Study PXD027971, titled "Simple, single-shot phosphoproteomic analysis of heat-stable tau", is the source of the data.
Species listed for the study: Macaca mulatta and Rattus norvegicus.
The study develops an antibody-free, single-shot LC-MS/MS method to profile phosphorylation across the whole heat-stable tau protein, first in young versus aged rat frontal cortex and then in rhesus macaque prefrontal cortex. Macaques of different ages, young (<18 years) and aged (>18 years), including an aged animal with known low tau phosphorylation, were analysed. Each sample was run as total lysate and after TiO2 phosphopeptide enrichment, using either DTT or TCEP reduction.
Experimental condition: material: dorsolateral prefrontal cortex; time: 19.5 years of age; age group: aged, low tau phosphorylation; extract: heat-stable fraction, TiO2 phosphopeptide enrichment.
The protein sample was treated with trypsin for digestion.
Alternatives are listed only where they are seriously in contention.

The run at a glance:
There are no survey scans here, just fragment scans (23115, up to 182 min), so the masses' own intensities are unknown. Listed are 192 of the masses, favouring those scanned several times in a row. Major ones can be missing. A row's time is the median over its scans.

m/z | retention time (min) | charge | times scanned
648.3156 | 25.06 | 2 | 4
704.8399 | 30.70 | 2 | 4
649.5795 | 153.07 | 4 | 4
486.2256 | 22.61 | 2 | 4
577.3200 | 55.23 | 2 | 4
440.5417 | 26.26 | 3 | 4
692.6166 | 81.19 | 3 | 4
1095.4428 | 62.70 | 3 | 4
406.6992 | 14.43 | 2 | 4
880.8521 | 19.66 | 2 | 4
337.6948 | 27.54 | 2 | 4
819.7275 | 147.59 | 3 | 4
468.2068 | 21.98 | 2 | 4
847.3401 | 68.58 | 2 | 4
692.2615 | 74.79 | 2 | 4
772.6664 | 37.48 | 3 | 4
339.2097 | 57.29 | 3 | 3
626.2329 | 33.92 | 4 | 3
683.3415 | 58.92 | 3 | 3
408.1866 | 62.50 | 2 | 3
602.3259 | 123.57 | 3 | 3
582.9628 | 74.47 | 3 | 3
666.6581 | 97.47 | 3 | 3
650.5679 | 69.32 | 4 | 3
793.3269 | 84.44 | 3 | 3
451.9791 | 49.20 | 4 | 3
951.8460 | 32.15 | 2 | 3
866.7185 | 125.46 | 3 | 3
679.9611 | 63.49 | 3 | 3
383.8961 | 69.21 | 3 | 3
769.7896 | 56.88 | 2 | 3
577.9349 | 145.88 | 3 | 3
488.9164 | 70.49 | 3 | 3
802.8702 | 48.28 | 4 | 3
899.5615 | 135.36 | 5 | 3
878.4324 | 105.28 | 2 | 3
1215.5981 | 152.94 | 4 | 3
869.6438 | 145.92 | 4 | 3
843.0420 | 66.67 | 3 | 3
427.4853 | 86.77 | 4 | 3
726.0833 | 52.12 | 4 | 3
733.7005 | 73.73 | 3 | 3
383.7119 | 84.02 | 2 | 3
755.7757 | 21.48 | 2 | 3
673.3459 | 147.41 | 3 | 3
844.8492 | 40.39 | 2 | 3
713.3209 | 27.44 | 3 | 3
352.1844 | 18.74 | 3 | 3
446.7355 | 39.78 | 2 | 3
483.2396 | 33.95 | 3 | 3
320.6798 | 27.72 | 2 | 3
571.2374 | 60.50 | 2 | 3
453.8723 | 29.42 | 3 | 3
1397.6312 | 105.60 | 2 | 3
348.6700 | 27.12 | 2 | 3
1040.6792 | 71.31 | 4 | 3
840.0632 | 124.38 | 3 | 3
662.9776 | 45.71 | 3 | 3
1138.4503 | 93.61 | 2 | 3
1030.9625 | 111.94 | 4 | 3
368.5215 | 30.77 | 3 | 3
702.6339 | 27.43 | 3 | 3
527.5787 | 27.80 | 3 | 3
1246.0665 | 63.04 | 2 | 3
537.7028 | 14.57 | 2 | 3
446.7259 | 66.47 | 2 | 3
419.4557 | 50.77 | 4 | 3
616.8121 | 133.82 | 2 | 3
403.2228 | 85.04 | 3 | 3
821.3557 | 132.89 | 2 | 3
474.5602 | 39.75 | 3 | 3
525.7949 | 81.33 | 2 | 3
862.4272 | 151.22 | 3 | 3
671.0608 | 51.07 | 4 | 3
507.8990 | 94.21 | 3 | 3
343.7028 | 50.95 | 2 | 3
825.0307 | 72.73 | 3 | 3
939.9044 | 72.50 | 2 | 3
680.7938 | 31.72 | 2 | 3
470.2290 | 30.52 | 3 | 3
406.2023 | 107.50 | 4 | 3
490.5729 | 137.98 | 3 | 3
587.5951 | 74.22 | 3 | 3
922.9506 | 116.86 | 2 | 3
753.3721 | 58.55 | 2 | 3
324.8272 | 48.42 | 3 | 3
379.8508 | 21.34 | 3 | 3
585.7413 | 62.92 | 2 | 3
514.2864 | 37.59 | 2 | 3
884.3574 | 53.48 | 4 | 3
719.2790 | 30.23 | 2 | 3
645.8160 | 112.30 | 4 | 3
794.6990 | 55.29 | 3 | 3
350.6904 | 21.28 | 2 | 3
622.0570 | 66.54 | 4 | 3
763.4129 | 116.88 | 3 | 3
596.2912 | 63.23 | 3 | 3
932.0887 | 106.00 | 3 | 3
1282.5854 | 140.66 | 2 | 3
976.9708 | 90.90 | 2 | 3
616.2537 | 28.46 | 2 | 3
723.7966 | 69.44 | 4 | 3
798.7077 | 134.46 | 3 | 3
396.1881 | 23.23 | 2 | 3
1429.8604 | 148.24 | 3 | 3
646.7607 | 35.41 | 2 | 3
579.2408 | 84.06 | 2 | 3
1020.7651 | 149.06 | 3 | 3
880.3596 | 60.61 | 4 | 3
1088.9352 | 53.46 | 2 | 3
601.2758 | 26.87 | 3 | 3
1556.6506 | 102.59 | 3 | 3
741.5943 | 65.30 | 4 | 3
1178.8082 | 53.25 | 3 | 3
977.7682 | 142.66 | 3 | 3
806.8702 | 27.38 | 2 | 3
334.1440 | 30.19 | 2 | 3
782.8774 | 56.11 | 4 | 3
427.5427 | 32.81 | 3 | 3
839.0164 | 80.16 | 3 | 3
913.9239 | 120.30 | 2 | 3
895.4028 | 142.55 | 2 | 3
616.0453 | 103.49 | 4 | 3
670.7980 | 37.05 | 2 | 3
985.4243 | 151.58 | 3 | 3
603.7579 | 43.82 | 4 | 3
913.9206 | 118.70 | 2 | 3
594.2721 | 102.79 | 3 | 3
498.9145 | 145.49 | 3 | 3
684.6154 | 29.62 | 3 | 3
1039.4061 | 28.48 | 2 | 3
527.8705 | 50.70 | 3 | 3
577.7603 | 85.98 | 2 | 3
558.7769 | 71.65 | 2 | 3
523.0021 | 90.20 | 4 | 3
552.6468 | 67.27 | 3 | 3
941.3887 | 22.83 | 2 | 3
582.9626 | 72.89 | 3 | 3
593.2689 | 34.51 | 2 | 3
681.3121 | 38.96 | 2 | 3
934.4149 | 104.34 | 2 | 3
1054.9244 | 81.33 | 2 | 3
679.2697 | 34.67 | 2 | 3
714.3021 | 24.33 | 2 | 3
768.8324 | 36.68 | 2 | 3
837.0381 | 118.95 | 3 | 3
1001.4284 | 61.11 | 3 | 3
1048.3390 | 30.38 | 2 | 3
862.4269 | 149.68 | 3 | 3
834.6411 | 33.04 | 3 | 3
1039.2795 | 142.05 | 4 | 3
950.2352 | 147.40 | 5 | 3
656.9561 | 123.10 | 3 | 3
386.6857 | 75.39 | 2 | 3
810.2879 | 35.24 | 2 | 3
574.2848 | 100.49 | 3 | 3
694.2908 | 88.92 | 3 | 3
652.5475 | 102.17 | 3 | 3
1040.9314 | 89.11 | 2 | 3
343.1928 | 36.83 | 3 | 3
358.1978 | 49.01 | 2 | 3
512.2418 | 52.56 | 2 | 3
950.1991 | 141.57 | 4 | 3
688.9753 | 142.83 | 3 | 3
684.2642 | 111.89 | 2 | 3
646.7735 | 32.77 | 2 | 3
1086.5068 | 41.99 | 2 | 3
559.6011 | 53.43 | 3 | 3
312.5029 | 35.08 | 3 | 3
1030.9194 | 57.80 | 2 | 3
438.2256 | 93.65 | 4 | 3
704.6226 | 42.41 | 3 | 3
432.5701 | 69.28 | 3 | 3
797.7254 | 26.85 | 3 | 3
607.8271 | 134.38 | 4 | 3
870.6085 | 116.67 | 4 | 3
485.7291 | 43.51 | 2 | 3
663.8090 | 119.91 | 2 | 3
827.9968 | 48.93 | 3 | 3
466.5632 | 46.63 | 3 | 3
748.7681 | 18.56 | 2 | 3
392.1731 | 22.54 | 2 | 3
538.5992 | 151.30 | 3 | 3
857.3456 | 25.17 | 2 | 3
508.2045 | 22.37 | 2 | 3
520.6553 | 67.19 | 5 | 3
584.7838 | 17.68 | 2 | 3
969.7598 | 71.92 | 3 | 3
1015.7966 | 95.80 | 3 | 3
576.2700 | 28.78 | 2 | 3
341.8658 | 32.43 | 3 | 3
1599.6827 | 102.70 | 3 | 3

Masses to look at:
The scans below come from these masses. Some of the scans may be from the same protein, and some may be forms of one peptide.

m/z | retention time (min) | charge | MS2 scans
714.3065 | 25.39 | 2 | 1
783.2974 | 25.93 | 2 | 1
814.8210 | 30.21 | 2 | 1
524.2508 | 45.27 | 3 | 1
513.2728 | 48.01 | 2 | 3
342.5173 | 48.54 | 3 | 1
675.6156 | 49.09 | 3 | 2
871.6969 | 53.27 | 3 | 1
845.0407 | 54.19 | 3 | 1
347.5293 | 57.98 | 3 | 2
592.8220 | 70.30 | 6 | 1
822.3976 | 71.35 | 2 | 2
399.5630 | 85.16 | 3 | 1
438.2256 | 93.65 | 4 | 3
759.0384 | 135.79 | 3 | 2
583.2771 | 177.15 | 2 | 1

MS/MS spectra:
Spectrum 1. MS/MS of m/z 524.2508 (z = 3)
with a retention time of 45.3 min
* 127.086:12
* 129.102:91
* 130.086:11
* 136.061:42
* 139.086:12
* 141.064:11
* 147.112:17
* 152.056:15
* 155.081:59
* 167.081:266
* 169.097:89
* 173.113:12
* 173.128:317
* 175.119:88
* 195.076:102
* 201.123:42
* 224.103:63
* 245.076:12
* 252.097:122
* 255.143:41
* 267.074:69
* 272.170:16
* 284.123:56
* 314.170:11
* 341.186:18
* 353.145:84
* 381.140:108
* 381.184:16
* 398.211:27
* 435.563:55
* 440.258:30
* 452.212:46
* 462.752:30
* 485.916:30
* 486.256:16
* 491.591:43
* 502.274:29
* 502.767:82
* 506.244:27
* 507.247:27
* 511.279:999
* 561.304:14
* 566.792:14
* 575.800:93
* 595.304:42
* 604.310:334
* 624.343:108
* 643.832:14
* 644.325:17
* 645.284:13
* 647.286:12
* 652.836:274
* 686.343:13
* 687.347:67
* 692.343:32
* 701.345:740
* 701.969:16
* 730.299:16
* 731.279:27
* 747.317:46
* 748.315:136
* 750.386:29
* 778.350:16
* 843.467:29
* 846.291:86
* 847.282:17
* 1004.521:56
Fragment annotation: 175.119 -> y1 +R, 272.170 -> y2 +P, 440.258 -> y4 +PA, 624.343 -> y6 +PS, 462.752 -> y9++ +GSR, 511.279 -> y10++ +P, 575.800 -> y11++ +E, 604.310 -> y12++ +G, 652.836 -> y13++ +P, 435.563 -> y13+++, 267.074 -> b2 +VS[Phospho], 255.143 -> y2-NH3, 1004.521 -> y10-NH3, 502.274 -> y10-H2O++, 502.767 -> y10-NH3++, 566.792 -> y11-H2O++, 595.304 -> y12-H2O++, 643.832 -> y13-H2O++, 644.325 -> y13-NH3++, 687.347 -> y14-H3PO4++, 169.097 -> b2-H3PO4, 452.212 -> b5-H3PO4, 491.591 -> p-H3PO4+++, 127.086 -> int(PG-CO), 155.081 -> int(PG), 284.123 -> int(PGE), 398.211 -> int(PGSR)
Assignment: VS[Phospho]PGEPGSRPSPAPR
Chance of being right: 99%
Source protein: FERM, ARHGEF and pleckstrin domain-containing protein 1 (FARP1, G7NJI7)

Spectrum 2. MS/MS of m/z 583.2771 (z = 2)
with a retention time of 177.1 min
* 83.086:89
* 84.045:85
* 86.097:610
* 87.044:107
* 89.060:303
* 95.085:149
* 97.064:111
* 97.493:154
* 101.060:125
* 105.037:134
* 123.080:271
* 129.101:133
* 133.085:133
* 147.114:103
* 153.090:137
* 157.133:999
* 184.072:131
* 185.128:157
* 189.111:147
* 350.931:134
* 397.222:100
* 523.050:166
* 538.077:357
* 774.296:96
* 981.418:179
Fragment annotation: no ion series assigned
Assignment: none found

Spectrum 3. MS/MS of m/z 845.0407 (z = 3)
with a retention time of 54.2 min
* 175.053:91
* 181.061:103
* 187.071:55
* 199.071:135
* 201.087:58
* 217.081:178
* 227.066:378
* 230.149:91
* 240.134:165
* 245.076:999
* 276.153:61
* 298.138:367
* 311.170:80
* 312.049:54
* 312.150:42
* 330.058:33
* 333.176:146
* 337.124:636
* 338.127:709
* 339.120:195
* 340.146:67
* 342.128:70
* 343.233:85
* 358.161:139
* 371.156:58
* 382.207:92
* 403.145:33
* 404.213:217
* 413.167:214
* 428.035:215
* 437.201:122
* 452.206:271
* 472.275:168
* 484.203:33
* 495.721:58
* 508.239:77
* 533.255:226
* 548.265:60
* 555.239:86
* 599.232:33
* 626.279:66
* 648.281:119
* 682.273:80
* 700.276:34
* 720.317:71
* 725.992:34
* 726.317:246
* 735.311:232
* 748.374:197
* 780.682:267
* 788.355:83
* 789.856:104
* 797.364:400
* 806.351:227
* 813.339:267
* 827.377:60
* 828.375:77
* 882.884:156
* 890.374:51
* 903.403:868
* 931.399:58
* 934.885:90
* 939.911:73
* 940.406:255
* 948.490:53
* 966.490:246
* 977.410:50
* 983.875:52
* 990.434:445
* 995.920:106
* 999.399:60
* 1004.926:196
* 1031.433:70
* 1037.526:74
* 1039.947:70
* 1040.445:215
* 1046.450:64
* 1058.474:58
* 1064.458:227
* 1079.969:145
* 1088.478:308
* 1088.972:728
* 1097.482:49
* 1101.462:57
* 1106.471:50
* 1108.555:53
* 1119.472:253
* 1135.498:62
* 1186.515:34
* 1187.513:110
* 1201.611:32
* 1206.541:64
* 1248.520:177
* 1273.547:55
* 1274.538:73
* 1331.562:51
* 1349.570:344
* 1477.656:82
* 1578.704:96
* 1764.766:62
Fragment annotation: 276.153 -> y2 +EK, 333.176 -> y3 +G, 404.213 -> y4 +A, 533.255 -> y5 +E, 648.281 -> y6 +D, 735.311 -> y7 +S, 806.351 -> y8 +A, 903.403 -> y9 +P, 452.206 -> y9++, 990.434 -> y10 +S, 495.721 -> y10++, 1119.472 -> y11 +E, 1248.520 -> y12 +E, 1349.570 -> y13 +T, 1477.656 -> y14 +K, 1578.704 -> y15 +T, 789.856 -> y15++, 1764.766 -> y17 +GE, 882.884 -> y17++, 939.911 -> y18++ +N, 1039.947 -> y20++ +AE, 1088.478 -> y21++ +P, 725.992 -> y21+++, 245.076 -> b2 +ED, 358.161 -> b3 +L, 1101.462 -> y11-H2O, 1331.562 -> y13-H2O, 931.399 -> y18-NH3++, 995.920 -> y19-NH3++, 1031.433 -> y20-NH3++, 1079.969 -> y21-NH3++, 227.066 -> b2-H2O, 340.146 -> b3-H2O, 437.201 -> b4-H2O, 508.239 -> b5-H2O, 217.081 -> a2, 187.071 -> int(GE), 201.087 -> int(AE), 230.149 -> int(TK), 298.138 -> int(PAE), 371.156 -> int(PASD), 403.145 -> int(ASDE), 1088.972 -> y21++ isotope
Assignment: EDLPAENGETKTEESPASDEAGEK
Chance of being right: 99%
Source protein: High mobility group nucleosome binding domain 1 (HMGN1, A0A1D5RJ15)

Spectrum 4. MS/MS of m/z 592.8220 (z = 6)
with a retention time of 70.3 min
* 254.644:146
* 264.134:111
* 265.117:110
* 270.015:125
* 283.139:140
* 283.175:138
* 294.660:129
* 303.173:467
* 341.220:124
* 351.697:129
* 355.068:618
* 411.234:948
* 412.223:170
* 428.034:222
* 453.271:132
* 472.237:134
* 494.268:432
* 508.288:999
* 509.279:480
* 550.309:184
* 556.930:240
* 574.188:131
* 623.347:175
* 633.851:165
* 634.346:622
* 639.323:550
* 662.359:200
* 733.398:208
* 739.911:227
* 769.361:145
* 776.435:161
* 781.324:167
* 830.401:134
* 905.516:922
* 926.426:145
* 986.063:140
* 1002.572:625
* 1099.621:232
Fragment annotation: no ion series assigned
Assignment: unidentified

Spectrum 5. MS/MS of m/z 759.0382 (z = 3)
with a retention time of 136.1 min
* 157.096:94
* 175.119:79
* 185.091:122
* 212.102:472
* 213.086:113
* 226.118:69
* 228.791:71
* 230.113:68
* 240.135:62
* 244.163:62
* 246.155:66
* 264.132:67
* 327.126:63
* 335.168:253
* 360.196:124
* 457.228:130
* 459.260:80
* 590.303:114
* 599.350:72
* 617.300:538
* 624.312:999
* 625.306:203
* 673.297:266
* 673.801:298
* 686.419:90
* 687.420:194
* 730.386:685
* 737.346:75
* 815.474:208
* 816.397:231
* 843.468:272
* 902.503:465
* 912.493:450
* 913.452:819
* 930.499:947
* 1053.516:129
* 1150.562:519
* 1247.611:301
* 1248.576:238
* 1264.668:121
Fragment annotation: no ion series assigned
Assignment: no confident match

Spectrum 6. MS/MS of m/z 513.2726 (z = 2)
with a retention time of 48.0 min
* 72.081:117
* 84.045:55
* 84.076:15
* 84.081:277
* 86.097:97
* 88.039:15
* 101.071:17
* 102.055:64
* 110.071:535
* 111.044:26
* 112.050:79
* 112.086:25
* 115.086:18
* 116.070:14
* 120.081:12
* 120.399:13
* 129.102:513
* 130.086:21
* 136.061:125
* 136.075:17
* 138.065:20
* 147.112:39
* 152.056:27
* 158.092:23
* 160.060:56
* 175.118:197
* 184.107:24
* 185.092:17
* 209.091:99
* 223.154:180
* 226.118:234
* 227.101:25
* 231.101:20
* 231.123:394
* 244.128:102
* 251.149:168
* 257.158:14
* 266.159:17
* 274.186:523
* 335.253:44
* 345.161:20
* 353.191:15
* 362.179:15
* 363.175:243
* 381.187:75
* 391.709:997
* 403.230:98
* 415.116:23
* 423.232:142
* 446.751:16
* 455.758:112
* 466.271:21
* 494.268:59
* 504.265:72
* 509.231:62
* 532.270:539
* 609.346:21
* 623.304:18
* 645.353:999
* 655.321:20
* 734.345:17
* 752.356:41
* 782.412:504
Fragment annotation: 175.118 -> y1 +R, 274.186 -> y2 +V, 403.230 -> y3 +E, 532.270 -> y4 +E, 645.353 -> y5 +I, 782.412 -> y6 +H, 391.709 -> y6++, 455.758 -> y7++ +K, 244.128 -> b2 +DK, 381.187 -> b3 +H, 494.268 -> b4 +I, 752.356 -> b6 +EE, 158.092 -> y1-NH3, 257.158 -> y2-NH3, 446.751 -> y7-H2O++, 226.118 -> b2-H2O, 227.101 -> b2-NH3, 363.175 -> b3-H2O, 734.345 -> b6-H2O, 88.039 -> a1, 353.191 -> a3, 466.271 -> a4, 504.265 -> p-H2O++, 223.154 -> int(HI-CO), 251.149 -> int(HI), 266.159 -> int(KH), 509.231 -> int(HIEE), 72.081 -> immonium V, 84.045 -> immonium E-H2O, 84.081 -> immonium K-NH3, 86.097 -> immonium L/I, 102.055 -> immonium E, 110.071 -> immonium H, 112.086 -> immonium R-NH3
Assignment: DKHIEEVR
Chance of being right: 99%
Source protein: Stathmin (EGK_00403, G7MHQ3)

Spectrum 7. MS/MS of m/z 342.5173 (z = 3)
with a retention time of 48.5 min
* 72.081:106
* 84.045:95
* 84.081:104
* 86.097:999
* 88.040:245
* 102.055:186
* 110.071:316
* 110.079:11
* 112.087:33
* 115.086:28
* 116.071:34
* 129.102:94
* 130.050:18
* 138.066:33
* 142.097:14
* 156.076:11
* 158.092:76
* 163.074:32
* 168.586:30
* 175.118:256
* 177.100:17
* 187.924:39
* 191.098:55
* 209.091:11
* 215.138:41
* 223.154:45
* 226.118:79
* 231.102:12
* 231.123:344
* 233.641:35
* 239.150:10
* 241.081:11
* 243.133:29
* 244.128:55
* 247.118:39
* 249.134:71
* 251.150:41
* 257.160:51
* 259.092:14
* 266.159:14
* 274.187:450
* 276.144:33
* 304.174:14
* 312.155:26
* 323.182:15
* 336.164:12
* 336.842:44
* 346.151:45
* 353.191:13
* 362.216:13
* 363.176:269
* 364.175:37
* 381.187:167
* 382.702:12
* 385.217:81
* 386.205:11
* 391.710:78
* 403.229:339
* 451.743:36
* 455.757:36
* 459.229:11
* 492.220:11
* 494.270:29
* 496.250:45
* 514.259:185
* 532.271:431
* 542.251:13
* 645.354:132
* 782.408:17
Same neutral mass as scan 6, in a different charge state. Shared peaks include that scan's y1, y2, y3, y4, y5, y6, y6++ and y7++.
Fragment annotation: 175.118 -> y1 +R, 274.187 -> y2 +V, 403.229 -> y3 +E, 532.271 -> y4 +E, 645.354 -> y5 +I, 323.182 -> y5++, 782.408 -> y6 +H, 391.710 -> y6++, 455.757 -> y7++ +K, 304.174 -> y7+++, 244.128 -> b2 +DK, 381.187 -> b3 +H, 191.098 -> b3++, 494.270 -> b4 +I, 158.092 -> y1-NH3, 257.160 -> y2-NH3, 385.217 -> y3-H2O, 386.205 -> y3-NH3, 514.259 -> y4-H2O, 382.702 -> y6-H2O++, 226.118 -> b2-H2O, 363.176 -> b3-H2O, 88.040 -> a1, 353.191 -> a3, 336.842 -> p-NH3+++, 215.138 -> int(IE-CO), 223.154 -> int(HI-CO), 241.081 -> int(EE-H2O), 243.133 -> int(IE), 251.150 -> int(HI), 259.092 -> int(EE), 266.159 -> int(KH), 72.081 -> immonium V, 84.045 -> immonium E-H2O, 84.081 -> immonium K-NH3, 86.097 -> immonium L/I, 102.055 -> immonium E, 110.071 -> immonium H, 112.087 -> immonium R-NH3
Assignment: DKHIEEVR
Chance of being right: 99%
Source protein: Stathmin (EGK_00403, G7MHQ3)

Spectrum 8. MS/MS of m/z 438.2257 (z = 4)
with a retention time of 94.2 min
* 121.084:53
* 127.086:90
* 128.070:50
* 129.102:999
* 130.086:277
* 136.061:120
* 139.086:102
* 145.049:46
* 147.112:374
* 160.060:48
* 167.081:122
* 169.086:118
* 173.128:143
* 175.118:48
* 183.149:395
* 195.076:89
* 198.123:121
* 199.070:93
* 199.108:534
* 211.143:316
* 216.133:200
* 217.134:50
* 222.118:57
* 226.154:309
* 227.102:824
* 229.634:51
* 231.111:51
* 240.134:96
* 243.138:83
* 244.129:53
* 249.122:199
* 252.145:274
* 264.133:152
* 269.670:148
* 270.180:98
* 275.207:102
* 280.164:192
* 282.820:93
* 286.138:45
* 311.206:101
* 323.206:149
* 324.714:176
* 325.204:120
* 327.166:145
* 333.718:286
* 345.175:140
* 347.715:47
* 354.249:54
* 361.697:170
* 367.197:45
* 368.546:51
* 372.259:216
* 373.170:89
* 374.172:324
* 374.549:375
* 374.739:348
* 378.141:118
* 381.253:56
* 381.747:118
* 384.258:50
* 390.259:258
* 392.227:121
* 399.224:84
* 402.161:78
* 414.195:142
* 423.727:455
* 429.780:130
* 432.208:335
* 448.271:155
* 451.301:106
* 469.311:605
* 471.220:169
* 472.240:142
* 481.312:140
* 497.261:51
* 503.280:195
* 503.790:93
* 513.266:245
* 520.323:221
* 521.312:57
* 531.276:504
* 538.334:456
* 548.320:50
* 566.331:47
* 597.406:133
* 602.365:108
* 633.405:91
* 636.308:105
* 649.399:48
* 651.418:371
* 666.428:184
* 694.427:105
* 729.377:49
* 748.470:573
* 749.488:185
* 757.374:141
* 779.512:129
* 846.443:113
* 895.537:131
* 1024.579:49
Fragment annotation: 147.112 -> y1 +K, 275.207 -> y2 +K, 372.259 -> y3 +P, 469.311 -> y4 +P, 636.308 -> y5 +S[Phospho], 846.443 -> y7 +PL, 423.727 -> y7++, 282.820 -> y7+++, 497.261 -> y8++ +F, 216.133 -> b2 +SK, 345.175 -> b3 +E, 432.208 -> b4 +S, 531.276 -> b5 +V, 757.374 -> b7 +PE, 129.102 -> y1-H2O, 130.086 -> y1-NH3, 354.249 -> y3-H2O, 451.301 -> y4-H2O, 538.334 -> y5-H3PO4, 269.670 -> y5-H3PO4++, 651.418 -> y6-H3PO4, 748.470 -> y7-H3PO4, 374.739 -> y7-H3PO4++, 895.537 -> y8-H3PO4, 448.271 -> y8-H3PO4++, 1024.579 -> y9-H3PO4, 198.123 -> b2-H2O, 199.108 -> b2-NH3, 327.166 -> b3-H2O, 414.195 -> b4-H2O, 513.266 -> b5-H2O, 503.280 -> a5, 729.377 -> a7, 183.149 -> int(PL-CO), 211.143 -> int(PL), 226.154 -> int(PK), 227.102 -> int(PE), 323.206 -> int(PPK), 374.172 -> int(PEF), 378.141 -> int(PLS[Phospho]), 471.220 -> int(PEFP), 217.134 -> b2 isotope
Assignment: SKESVPEFPLS[Phospho]PPKK
Chance of being right: 99%
Source protein: Stathmin (EGK_00403, G7MHQ3)

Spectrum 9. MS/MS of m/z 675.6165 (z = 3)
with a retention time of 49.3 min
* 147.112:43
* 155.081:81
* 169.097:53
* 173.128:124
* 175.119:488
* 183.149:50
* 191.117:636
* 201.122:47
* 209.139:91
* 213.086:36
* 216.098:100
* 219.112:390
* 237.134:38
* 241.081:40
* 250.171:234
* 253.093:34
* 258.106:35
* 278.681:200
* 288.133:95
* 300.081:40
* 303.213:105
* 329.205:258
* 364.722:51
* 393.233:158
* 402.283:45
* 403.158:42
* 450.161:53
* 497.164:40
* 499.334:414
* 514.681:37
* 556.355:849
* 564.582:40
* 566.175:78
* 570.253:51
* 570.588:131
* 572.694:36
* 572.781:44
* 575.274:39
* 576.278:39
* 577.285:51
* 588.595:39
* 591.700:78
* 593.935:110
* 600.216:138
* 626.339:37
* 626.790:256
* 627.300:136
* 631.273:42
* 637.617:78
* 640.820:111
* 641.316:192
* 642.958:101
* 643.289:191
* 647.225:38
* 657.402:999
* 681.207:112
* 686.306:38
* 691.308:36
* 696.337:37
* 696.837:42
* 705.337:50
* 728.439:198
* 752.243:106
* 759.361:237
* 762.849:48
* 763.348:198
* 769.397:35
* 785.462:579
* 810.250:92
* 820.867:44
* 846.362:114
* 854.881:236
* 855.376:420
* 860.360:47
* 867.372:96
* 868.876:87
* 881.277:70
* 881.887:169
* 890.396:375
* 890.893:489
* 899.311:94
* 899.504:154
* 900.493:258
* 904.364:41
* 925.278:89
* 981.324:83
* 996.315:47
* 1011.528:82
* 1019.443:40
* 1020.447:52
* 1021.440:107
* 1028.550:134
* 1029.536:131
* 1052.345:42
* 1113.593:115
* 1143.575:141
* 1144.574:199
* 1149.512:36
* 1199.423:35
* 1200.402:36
Fragment annotation: 175.119 -> y1 +R, 303.213 -> y2 +K, 402.283 -> y3 +V, 499.334 -> y4 +P, 250.171 -> y4++, 556.355 -> y5 +G, 278.681 -> y5++, 657.402 -> y6 +T, 329.205 -> y6++, 728.439 -> y7 +A, 364.722 -> y7++, 785.462 -> y8 +G, 393.233 -> y8++, 899.504 -> y9 +N, 1028.550 -> y10 +E, 1143.575 -> y11 +D, 640.820 -> y12++ +H, 705.337 -> y13++ +E, 762.849 -> y14++ +D, 219.112 -> b2 +FA, 1011.528 -> y10-NH3, 696.337 -> y13-H2O++, 854.881 -> y16-H3PO4++, 890.396 -> y17-H3PO4++, 288.133 -> b3-H3PO4, 403.158 -> b4-H3PO4, 647.225 -> b6-H3PO4, 899.311 -> b8-H3PO4, 450.161 -> b8-H3PO4++, 514.681 -> b9-H3PO4++, 1199.423 -> b11-H3PO4, 600.216 -> b11-H3PO4++, 191.117 -> a2, 642.958 -> p-H3PO4+++, 155.081 -> int(GP), 253.093 -> int(HD), 497.164 -> int(DDEH), 643.289 -> p-H3PO4+++ isotope, 696.837 -> y13-H2O++ isotope, 855.376 -> y16-H3PO4++ isotope, 890.893 -> y17-H3PO4++ isotope, 1144.574 -> y11 isotope
Assignment: FAS[Phospho]DDEHDENGATGPVKR
Chance of being right: 99%
Source protein: La ribonucleoprotein (SSB, A0A5F7ZCI4)

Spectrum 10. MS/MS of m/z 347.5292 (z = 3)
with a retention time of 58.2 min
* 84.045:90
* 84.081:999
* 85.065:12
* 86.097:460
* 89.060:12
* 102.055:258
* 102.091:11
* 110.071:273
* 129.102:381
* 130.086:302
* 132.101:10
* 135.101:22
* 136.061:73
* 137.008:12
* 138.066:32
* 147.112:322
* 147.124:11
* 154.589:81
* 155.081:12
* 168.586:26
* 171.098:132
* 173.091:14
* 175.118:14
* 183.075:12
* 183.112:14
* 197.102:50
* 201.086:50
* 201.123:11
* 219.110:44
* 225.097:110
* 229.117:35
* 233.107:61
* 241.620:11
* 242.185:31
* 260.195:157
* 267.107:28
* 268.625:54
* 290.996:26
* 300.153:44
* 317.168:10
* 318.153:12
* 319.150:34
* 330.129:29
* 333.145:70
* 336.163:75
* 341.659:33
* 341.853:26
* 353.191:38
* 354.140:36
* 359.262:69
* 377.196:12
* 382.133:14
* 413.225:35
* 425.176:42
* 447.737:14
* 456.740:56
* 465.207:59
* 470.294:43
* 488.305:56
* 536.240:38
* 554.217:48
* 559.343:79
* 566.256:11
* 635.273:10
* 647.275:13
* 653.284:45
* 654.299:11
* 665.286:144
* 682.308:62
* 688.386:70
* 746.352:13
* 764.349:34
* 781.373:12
Fragment annotation: 147.112 -> y1 +K, 260.195 -> y2 +L, 359.262 -> y3 +V, 488.305 -> y4 +E, 559.343 -> y5 +A, 688.386 -> y6 +E, 413.225 -> y7++ +H, 456.740 -> y8++ +S, 353.191 -> b3 +KSH, 241.620 -> b4++ +E, 682.308 -> b6 +AE, 341.659 -> b6++, 781.373 -> b7 +V, 447.737 -> b8++ +L, 129.102 -> y1-H2O, 130.086 -> y1-NH3, 242.185 -> y2-H2O, 470.294 -> y4-H2O, 336.163 -> b3-NH3, 168.586 -> b3-NH3++, 465.207 -> b4-NH3, 233.107 -> b4-NH3++, 536.240 -> b5-NH3, 268.625 -> b5-NH3++, 665.286 -> b6-NH3, 333.145 -> b6-NH3++, 764.349 -> b7-NH3, 341.853 -> p-NH3+++, 173.091 -> int(EA-CO), 183.075 -> int(EA-H2O), 197.102 -> int(SH-CO), 201.086 -> int(EA), 201.123 -> int(EV-CO), 225.097 -> int(SH), 229.117 -> int(EV), 267.107 -> int(HE), 300.153 -> int(AEV), 330.129 -> int(EAE), 354.140 -> int(SHE), 425.176 -> int(SHEA), 84.045 -> immonium E-H2O, 84.081 -> immonium K-NH3, 86.097 -> immonium L/I, 102.055 -> immonium E, 110.071 -> immonium H
Assignment: KSHEAEVLK
Chance of being right: 99%
Source protein: Stathmin (EGK_00403, G7MHQ3)

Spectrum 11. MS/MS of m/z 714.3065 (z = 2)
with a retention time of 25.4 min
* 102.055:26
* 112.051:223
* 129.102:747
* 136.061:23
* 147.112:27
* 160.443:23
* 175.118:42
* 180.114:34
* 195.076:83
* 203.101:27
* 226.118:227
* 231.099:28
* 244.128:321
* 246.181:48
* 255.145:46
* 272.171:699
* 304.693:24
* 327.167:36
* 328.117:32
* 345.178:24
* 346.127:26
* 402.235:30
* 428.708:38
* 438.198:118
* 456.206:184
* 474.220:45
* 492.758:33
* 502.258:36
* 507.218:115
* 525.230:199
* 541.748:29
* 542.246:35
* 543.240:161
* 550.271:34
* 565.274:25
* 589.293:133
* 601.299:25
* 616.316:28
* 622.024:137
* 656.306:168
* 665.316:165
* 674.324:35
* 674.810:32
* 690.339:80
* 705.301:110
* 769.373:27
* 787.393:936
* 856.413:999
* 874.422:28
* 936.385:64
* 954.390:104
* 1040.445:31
Fragment annotation: 175.118 -> y1 +R, 272.171 -> y2 +P, 502.258 -> y4 +TE, 589.293 -> y5 +S, 690.339 -> y6 +T, 787.393 -> y7 +P, 954.390 -> y8 +S[Phospho], 541.748 -> y9++ +K, 231.099 -> b2 +ET, 346.127 -> b3 +D, 474.220 -> b4 +K, 255.145 -> y2-NH3, 769.373 -> y7-H2O, 856.413 -> y8-H3PO4, 936.385 -> y8-H2O, 428.708 -> y8-H3PO4++, 492.758 -> y9-H3PO4++, 550.271 -> y10-H3PO4++, 328.117 -> b3-H2O, 456.206 -> b4-H2O, 543.240 -> b5-H3PO4, 102.055 -> a1, 203.101 -> a2, 665.316 -> p-H3PO4++, 705.301 -> p-H2O++, 244.128 -> int(DK), 327.167 -> int(TDK-H2O), 345.178 -> int(TDK), 542.246 -> y9++ isotope
Assignment: ETDKS[Phospho]PTSTEPR
Chance of being right: 99%
Source protein: Centriole, cilia and spindle associated protein (CCSAP, F6SB46)

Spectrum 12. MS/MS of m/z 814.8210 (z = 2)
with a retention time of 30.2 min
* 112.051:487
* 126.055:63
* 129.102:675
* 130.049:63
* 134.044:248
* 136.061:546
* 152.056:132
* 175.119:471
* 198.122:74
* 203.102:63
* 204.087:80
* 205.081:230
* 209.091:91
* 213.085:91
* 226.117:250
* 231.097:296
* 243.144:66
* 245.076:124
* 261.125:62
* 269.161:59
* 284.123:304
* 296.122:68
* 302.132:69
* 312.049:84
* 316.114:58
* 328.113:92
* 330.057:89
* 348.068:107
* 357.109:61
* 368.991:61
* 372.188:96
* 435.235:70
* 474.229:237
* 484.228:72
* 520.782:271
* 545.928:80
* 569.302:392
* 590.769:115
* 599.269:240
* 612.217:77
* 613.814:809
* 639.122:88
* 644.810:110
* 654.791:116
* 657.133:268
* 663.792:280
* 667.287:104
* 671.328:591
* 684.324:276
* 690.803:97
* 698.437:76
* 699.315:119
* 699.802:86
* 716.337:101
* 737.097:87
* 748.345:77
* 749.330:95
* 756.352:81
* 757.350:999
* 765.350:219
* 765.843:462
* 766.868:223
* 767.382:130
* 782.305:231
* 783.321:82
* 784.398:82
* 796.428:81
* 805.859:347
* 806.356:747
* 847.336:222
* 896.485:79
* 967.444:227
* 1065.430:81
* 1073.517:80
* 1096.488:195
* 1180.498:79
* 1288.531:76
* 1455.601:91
Fragment annotation: 134.044 -> y1 +D, 205.081 -> y2 +A, 847.336 -> y8, 243.144 -> b2 +NK, 372.188 -> b3 +E, 667.287 -> b5 +S[Phospho]K, 782.305 -> b6 +D, 1065.430 -> b9 +PAD, 316.114 -> y3-H2O, 1288.531 -> y12-H3PO4, 226.117 -> b2-NH3, 569.302 -> b5-H3PO4, 684.324 -> b6-H3PO4, 967.444 -> b9-H3PO4, 484.228 -> b9-H3PO4++, 1096.488 -> b10-H3PO4, 599.269 -> b11-H3PO4++, 663.792 -> b12-H3PO4++, 699.315 -> b13-H3PO4++, 765.843 -> p-H3PO4++, 284.123 -> int(DPA), 302.132 -> int(TEA)
Assignment: NKES[Phospho]KDPADETEAD
Chance of being right: 98%
Source protein: Stathmin (EGK_00403, G7MHQ3)

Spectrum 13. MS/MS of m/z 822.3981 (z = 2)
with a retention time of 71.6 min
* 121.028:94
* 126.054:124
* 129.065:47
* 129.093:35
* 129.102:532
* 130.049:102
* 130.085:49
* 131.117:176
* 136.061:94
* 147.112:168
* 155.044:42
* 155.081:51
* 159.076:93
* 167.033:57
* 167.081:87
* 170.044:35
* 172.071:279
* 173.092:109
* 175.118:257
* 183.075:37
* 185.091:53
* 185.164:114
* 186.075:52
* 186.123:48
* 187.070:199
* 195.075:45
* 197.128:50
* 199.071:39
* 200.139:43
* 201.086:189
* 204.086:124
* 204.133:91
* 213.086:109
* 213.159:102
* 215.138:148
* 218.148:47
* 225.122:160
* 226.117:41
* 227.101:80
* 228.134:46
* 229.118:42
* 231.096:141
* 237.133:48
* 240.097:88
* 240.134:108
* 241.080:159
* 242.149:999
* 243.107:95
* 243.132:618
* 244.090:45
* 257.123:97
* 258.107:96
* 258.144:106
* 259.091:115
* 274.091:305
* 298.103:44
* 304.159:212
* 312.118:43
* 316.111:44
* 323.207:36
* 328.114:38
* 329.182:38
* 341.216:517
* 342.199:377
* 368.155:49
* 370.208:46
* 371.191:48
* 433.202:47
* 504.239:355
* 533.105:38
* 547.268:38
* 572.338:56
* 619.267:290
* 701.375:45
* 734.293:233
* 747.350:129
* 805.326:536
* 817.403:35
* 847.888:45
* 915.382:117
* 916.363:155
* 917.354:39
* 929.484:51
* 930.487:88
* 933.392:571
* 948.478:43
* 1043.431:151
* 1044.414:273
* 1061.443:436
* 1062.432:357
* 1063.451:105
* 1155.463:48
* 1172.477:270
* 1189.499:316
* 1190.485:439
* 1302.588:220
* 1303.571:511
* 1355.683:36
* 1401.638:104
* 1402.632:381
Fragment annotation: no ion series assigned
Assignment: unidentified

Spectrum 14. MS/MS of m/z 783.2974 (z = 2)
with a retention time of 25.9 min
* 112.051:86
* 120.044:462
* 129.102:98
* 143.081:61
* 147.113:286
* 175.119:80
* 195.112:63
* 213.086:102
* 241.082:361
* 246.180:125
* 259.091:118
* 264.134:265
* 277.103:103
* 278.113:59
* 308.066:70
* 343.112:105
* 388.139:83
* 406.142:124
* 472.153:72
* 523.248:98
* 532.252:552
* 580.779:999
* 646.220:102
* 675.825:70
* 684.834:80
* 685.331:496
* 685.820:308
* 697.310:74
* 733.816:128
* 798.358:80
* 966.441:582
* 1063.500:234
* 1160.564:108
Fragment annotation: 175.119 -> y1 +R, 523.248 -> y5, 697.310 -> y7 +SS, 798.358 -> y8 +T, 966.441 -> y10 +PA, 1063.500 -> y11 +P, 532.252 -> y11++, 1160.564 -> y12 +P, 580.779 -> y12++, 308.066 -> b3-H3PO4, 195.112 -> int(PP)
Assignment: S[Phospho]AS[Phospho]PPPATSSSSSSR
Chance of being right: 99%
Source protein: SR-related CTD associated factor 1 (SCAF1, A0A5F7ZZI8)

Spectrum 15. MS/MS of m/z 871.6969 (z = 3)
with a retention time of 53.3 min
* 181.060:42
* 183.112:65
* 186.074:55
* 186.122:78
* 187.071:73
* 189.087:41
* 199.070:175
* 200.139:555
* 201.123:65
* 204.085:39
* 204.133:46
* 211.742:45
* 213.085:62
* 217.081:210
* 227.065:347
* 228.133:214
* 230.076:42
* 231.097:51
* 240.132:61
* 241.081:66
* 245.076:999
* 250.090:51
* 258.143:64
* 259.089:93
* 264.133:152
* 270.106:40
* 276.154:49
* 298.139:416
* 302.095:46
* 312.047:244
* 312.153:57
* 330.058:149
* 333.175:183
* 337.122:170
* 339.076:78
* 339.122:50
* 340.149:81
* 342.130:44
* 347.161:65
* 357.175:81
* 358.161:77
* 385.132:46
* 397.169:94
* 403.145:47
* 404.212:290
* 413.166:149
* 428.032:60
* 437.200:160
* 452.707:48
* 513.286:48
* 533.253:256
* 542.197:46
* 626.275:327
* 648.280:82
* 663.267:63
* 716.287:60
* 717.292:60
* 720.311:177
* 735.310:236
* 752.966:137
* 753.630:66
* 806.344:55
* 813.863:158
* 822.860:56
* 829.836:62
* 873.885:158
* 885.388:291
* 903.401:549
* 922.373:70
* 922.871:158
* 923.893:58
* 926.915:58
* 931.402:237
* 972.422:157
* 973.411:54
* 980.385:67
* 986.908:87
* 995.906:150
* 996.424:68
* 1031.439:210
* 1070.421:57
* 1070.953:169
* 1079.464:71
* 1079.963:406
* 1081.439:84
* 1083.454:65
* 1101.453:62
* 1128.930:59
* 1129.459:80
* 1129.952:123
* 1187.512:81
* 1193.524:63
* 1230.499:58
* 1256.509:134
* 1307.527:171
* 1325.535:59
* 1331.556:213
Against scan 3, this peptide measures about 79.97 Da heavier. The peaks in common include that scan's y2, y3, y4, y5, y6, y7, y8 and y9. Moved by the same mass, divided by the ion's charge: that scan's y15++ to 829.836, y17++ to 922.871.
Fragment annotation: 276.154 -> y2 +EK, 333.175 -> y3 +G, 404.212 -> y4 +A, 533.253 -> y5 +E, 648.280 -> y6 +D, 735.310 -> y7 +S, 806.344 -> y8 +A, 903.401 -> y9 +P, 829.836 -> y15++, 922.871 -> y17++ +GE, 245.076 -> b2 +ED, 358.161 -> b3 +L, 258.143 -> y2-H2O, 885.388 -> y9-H2O, 972.422 -> y10-H3PO4, 1230.499 -> y12-H3PO4, 1331.556 -> y13-H3PO4, 873.885 -> y17-H3PO4++, 1079.464 -> y21-H3PO4++, 1193.524 -> y23-H3PO4++, 227.065 -> b2-H2O, 340.149 -> b3-H2O, 437.200 -> b4-H2O, 217.081 -> a2, 298.139 -> int(PAE), 403.145 -> int(ASDE)
Assignment: EDLPAENGETKTEES[Phospho]PASDEAGEK
Chance of being right: 98%
Source protein: High mobility group nucleosome binding domain 1 (HMGN1, A0A1D5RJ15)

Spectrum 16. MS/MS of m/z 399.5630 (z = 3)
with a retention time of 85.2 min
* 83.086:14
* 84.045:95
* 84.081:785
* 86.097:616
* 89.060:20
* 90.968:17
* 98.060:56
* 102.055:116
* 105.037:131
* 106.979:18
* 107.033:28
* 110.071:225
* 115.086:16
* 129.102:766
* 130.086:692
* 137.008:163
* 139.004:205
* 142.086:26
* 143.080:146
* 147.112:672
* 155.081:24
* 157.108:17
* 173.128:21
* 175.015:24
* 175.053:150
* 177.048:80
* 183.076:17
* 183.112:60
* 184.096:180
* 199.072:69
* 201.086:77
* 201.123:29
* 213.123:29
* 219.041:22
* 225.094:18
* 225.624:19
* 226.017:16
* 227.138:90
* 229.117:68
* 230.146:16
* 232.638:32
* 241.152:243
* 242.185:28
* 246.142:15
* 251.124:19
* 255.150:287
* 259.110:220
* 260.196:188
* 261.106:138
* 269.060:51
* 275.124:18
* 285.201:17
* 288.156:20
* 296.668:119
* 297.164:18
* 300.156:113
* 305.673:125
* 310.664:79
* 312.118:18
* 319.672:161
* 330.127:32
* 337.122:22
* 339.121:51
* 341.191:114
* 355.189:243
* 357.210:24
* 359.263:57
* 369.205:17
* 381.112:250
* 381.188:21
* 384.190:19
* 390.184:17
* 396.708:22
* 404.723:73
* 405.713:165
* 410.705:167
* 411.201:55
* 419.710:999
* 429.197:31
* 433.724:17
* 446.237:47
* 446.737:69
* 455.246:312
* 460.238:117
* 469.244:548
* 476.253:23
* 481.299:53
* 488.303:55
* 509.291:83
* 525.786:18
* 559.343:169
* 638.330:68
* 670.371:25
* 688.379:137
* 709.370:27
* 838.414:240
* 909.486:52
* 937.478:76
Compared with scan 10, this peptide measures about 156.10 Da heavier. The peaks in common include that scan's y1, y2, y3, y4, y5 and y6. Shifted by that mass, divided by the ion's charge: that scan's b3 to 509.291 (b4 here), b4++ to 319.672 (b5++ here), b6 to 838.414 (b7 here), b6++ to 419.710 (b7++ here), b7 to 937.478 (b8 here).
Fragment annotation: 147.112 -> y1 +K, 260.196 -> y2 +L, 359.263 -> y3 +V, 488.303 -> y4 +E, 559.343 -> y5 +A, 688.379 -> y6 +E, 285.201 -> b2 +RK, 509.291 -> b4 +SH, 255.150 -> b4++, 638.330 -> b5 +E, 319.672 -> b5++, 709.370 -> b6 +A, 355.189 -> b6++, 838.414 -> b7 +E, 419.710 -> b7++, 937.478 -> b8 +V, 469.244 -> b8++, 525.786 -> b9++ +L, 129.102 -> y1-H2O, 130.086 -> y1-NH3, 242.185 -> y2-H2O, 670.371 -> y6-H2O, 246.142 -> b4-H2O++, 310.664 -> b5-H2O++, 410.705 -> b7-H2O++, 411.201 -> b7-NH3++, 460.238 -> b8-H2O++, 481.299 -> a4, 909.486 -> a8, 183.076 -> int(EA-H2O), 201.086 -> int(EA), 201.123 -> int(EV-CO), 229.117 -> int(EV), 300.156 -> int(AEV), 312.118 -> int(EAE-H2O), 330.127 -> int(EAE), 429.197 -> int(EAEV), 84.045 -> immonium E-H2O, 84.081 -> immonium K-NH3, 86.097 -> immonium L/I, 102.055 -> immonium E, 110.071 -> immonium H
Assignment: RKSHEAEVLK
Chance of being right: 99%
Source protein: Stathmin (EGK_00403, G7MHQ3)

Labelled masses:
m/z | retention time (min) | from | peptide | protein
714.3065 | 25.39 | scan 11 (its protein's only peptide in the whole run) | ETDKS[Phospho]PTSTEPR | CCSAP (rests on one peptide)
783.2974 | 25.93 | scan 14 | S[Phospho]AS[Phospho]PPPATSSSSSSR | SCAF1
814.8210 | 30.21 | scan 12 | NKES[Phospho]KDPADETEAD | Stathmin (G7MHQ3)
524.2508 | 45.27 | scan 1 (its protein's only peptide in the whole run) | VS[Phospho]PGEPGSRPSPAPR | FARP1 (rests on one peptide)
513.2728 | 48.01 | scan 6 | DKHIEEVR | Stathmin (G7MHQ3)
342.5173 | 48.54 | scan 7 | DKHIEEVR | Stathmin (G7MHQ3)
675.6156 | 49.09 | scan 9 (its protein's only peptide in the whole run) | FAS[Phospho]DDEHDENGATGPVKR | SSB (rests on one peptide)
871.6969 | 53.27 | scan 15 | EDLPAENGETKTEES[Phospho]PASDEAGEK | HMGN1
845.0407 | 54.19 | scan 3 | EDLPAENGETKTEESPASDEAGEK | HMGN1
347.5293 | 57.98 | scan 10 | KSHEAEVLK | Stathmin (G7MHQ3)
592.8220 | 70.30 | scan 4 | no label | -
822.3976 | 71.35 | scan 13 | no label | -
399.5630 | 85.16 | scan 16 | RKSHEAEVLK | Stathmin (G7MHQ3)
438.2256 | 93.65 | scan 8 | SKESVPEFPLS[Phospho]PPKK | Stathmin (G7MHQ3)
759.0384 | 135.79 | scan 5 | no label | -
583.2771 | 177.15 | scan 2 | no label | -

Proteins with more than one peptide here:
- Scans 6, 7, 8, 10, 12 and 16: 5 peptides of Stathmin (EGK_00403, G7MHQ3). These scans cover residues 27-41, 60-69, 126-133 and 135-148 of its 148 residues.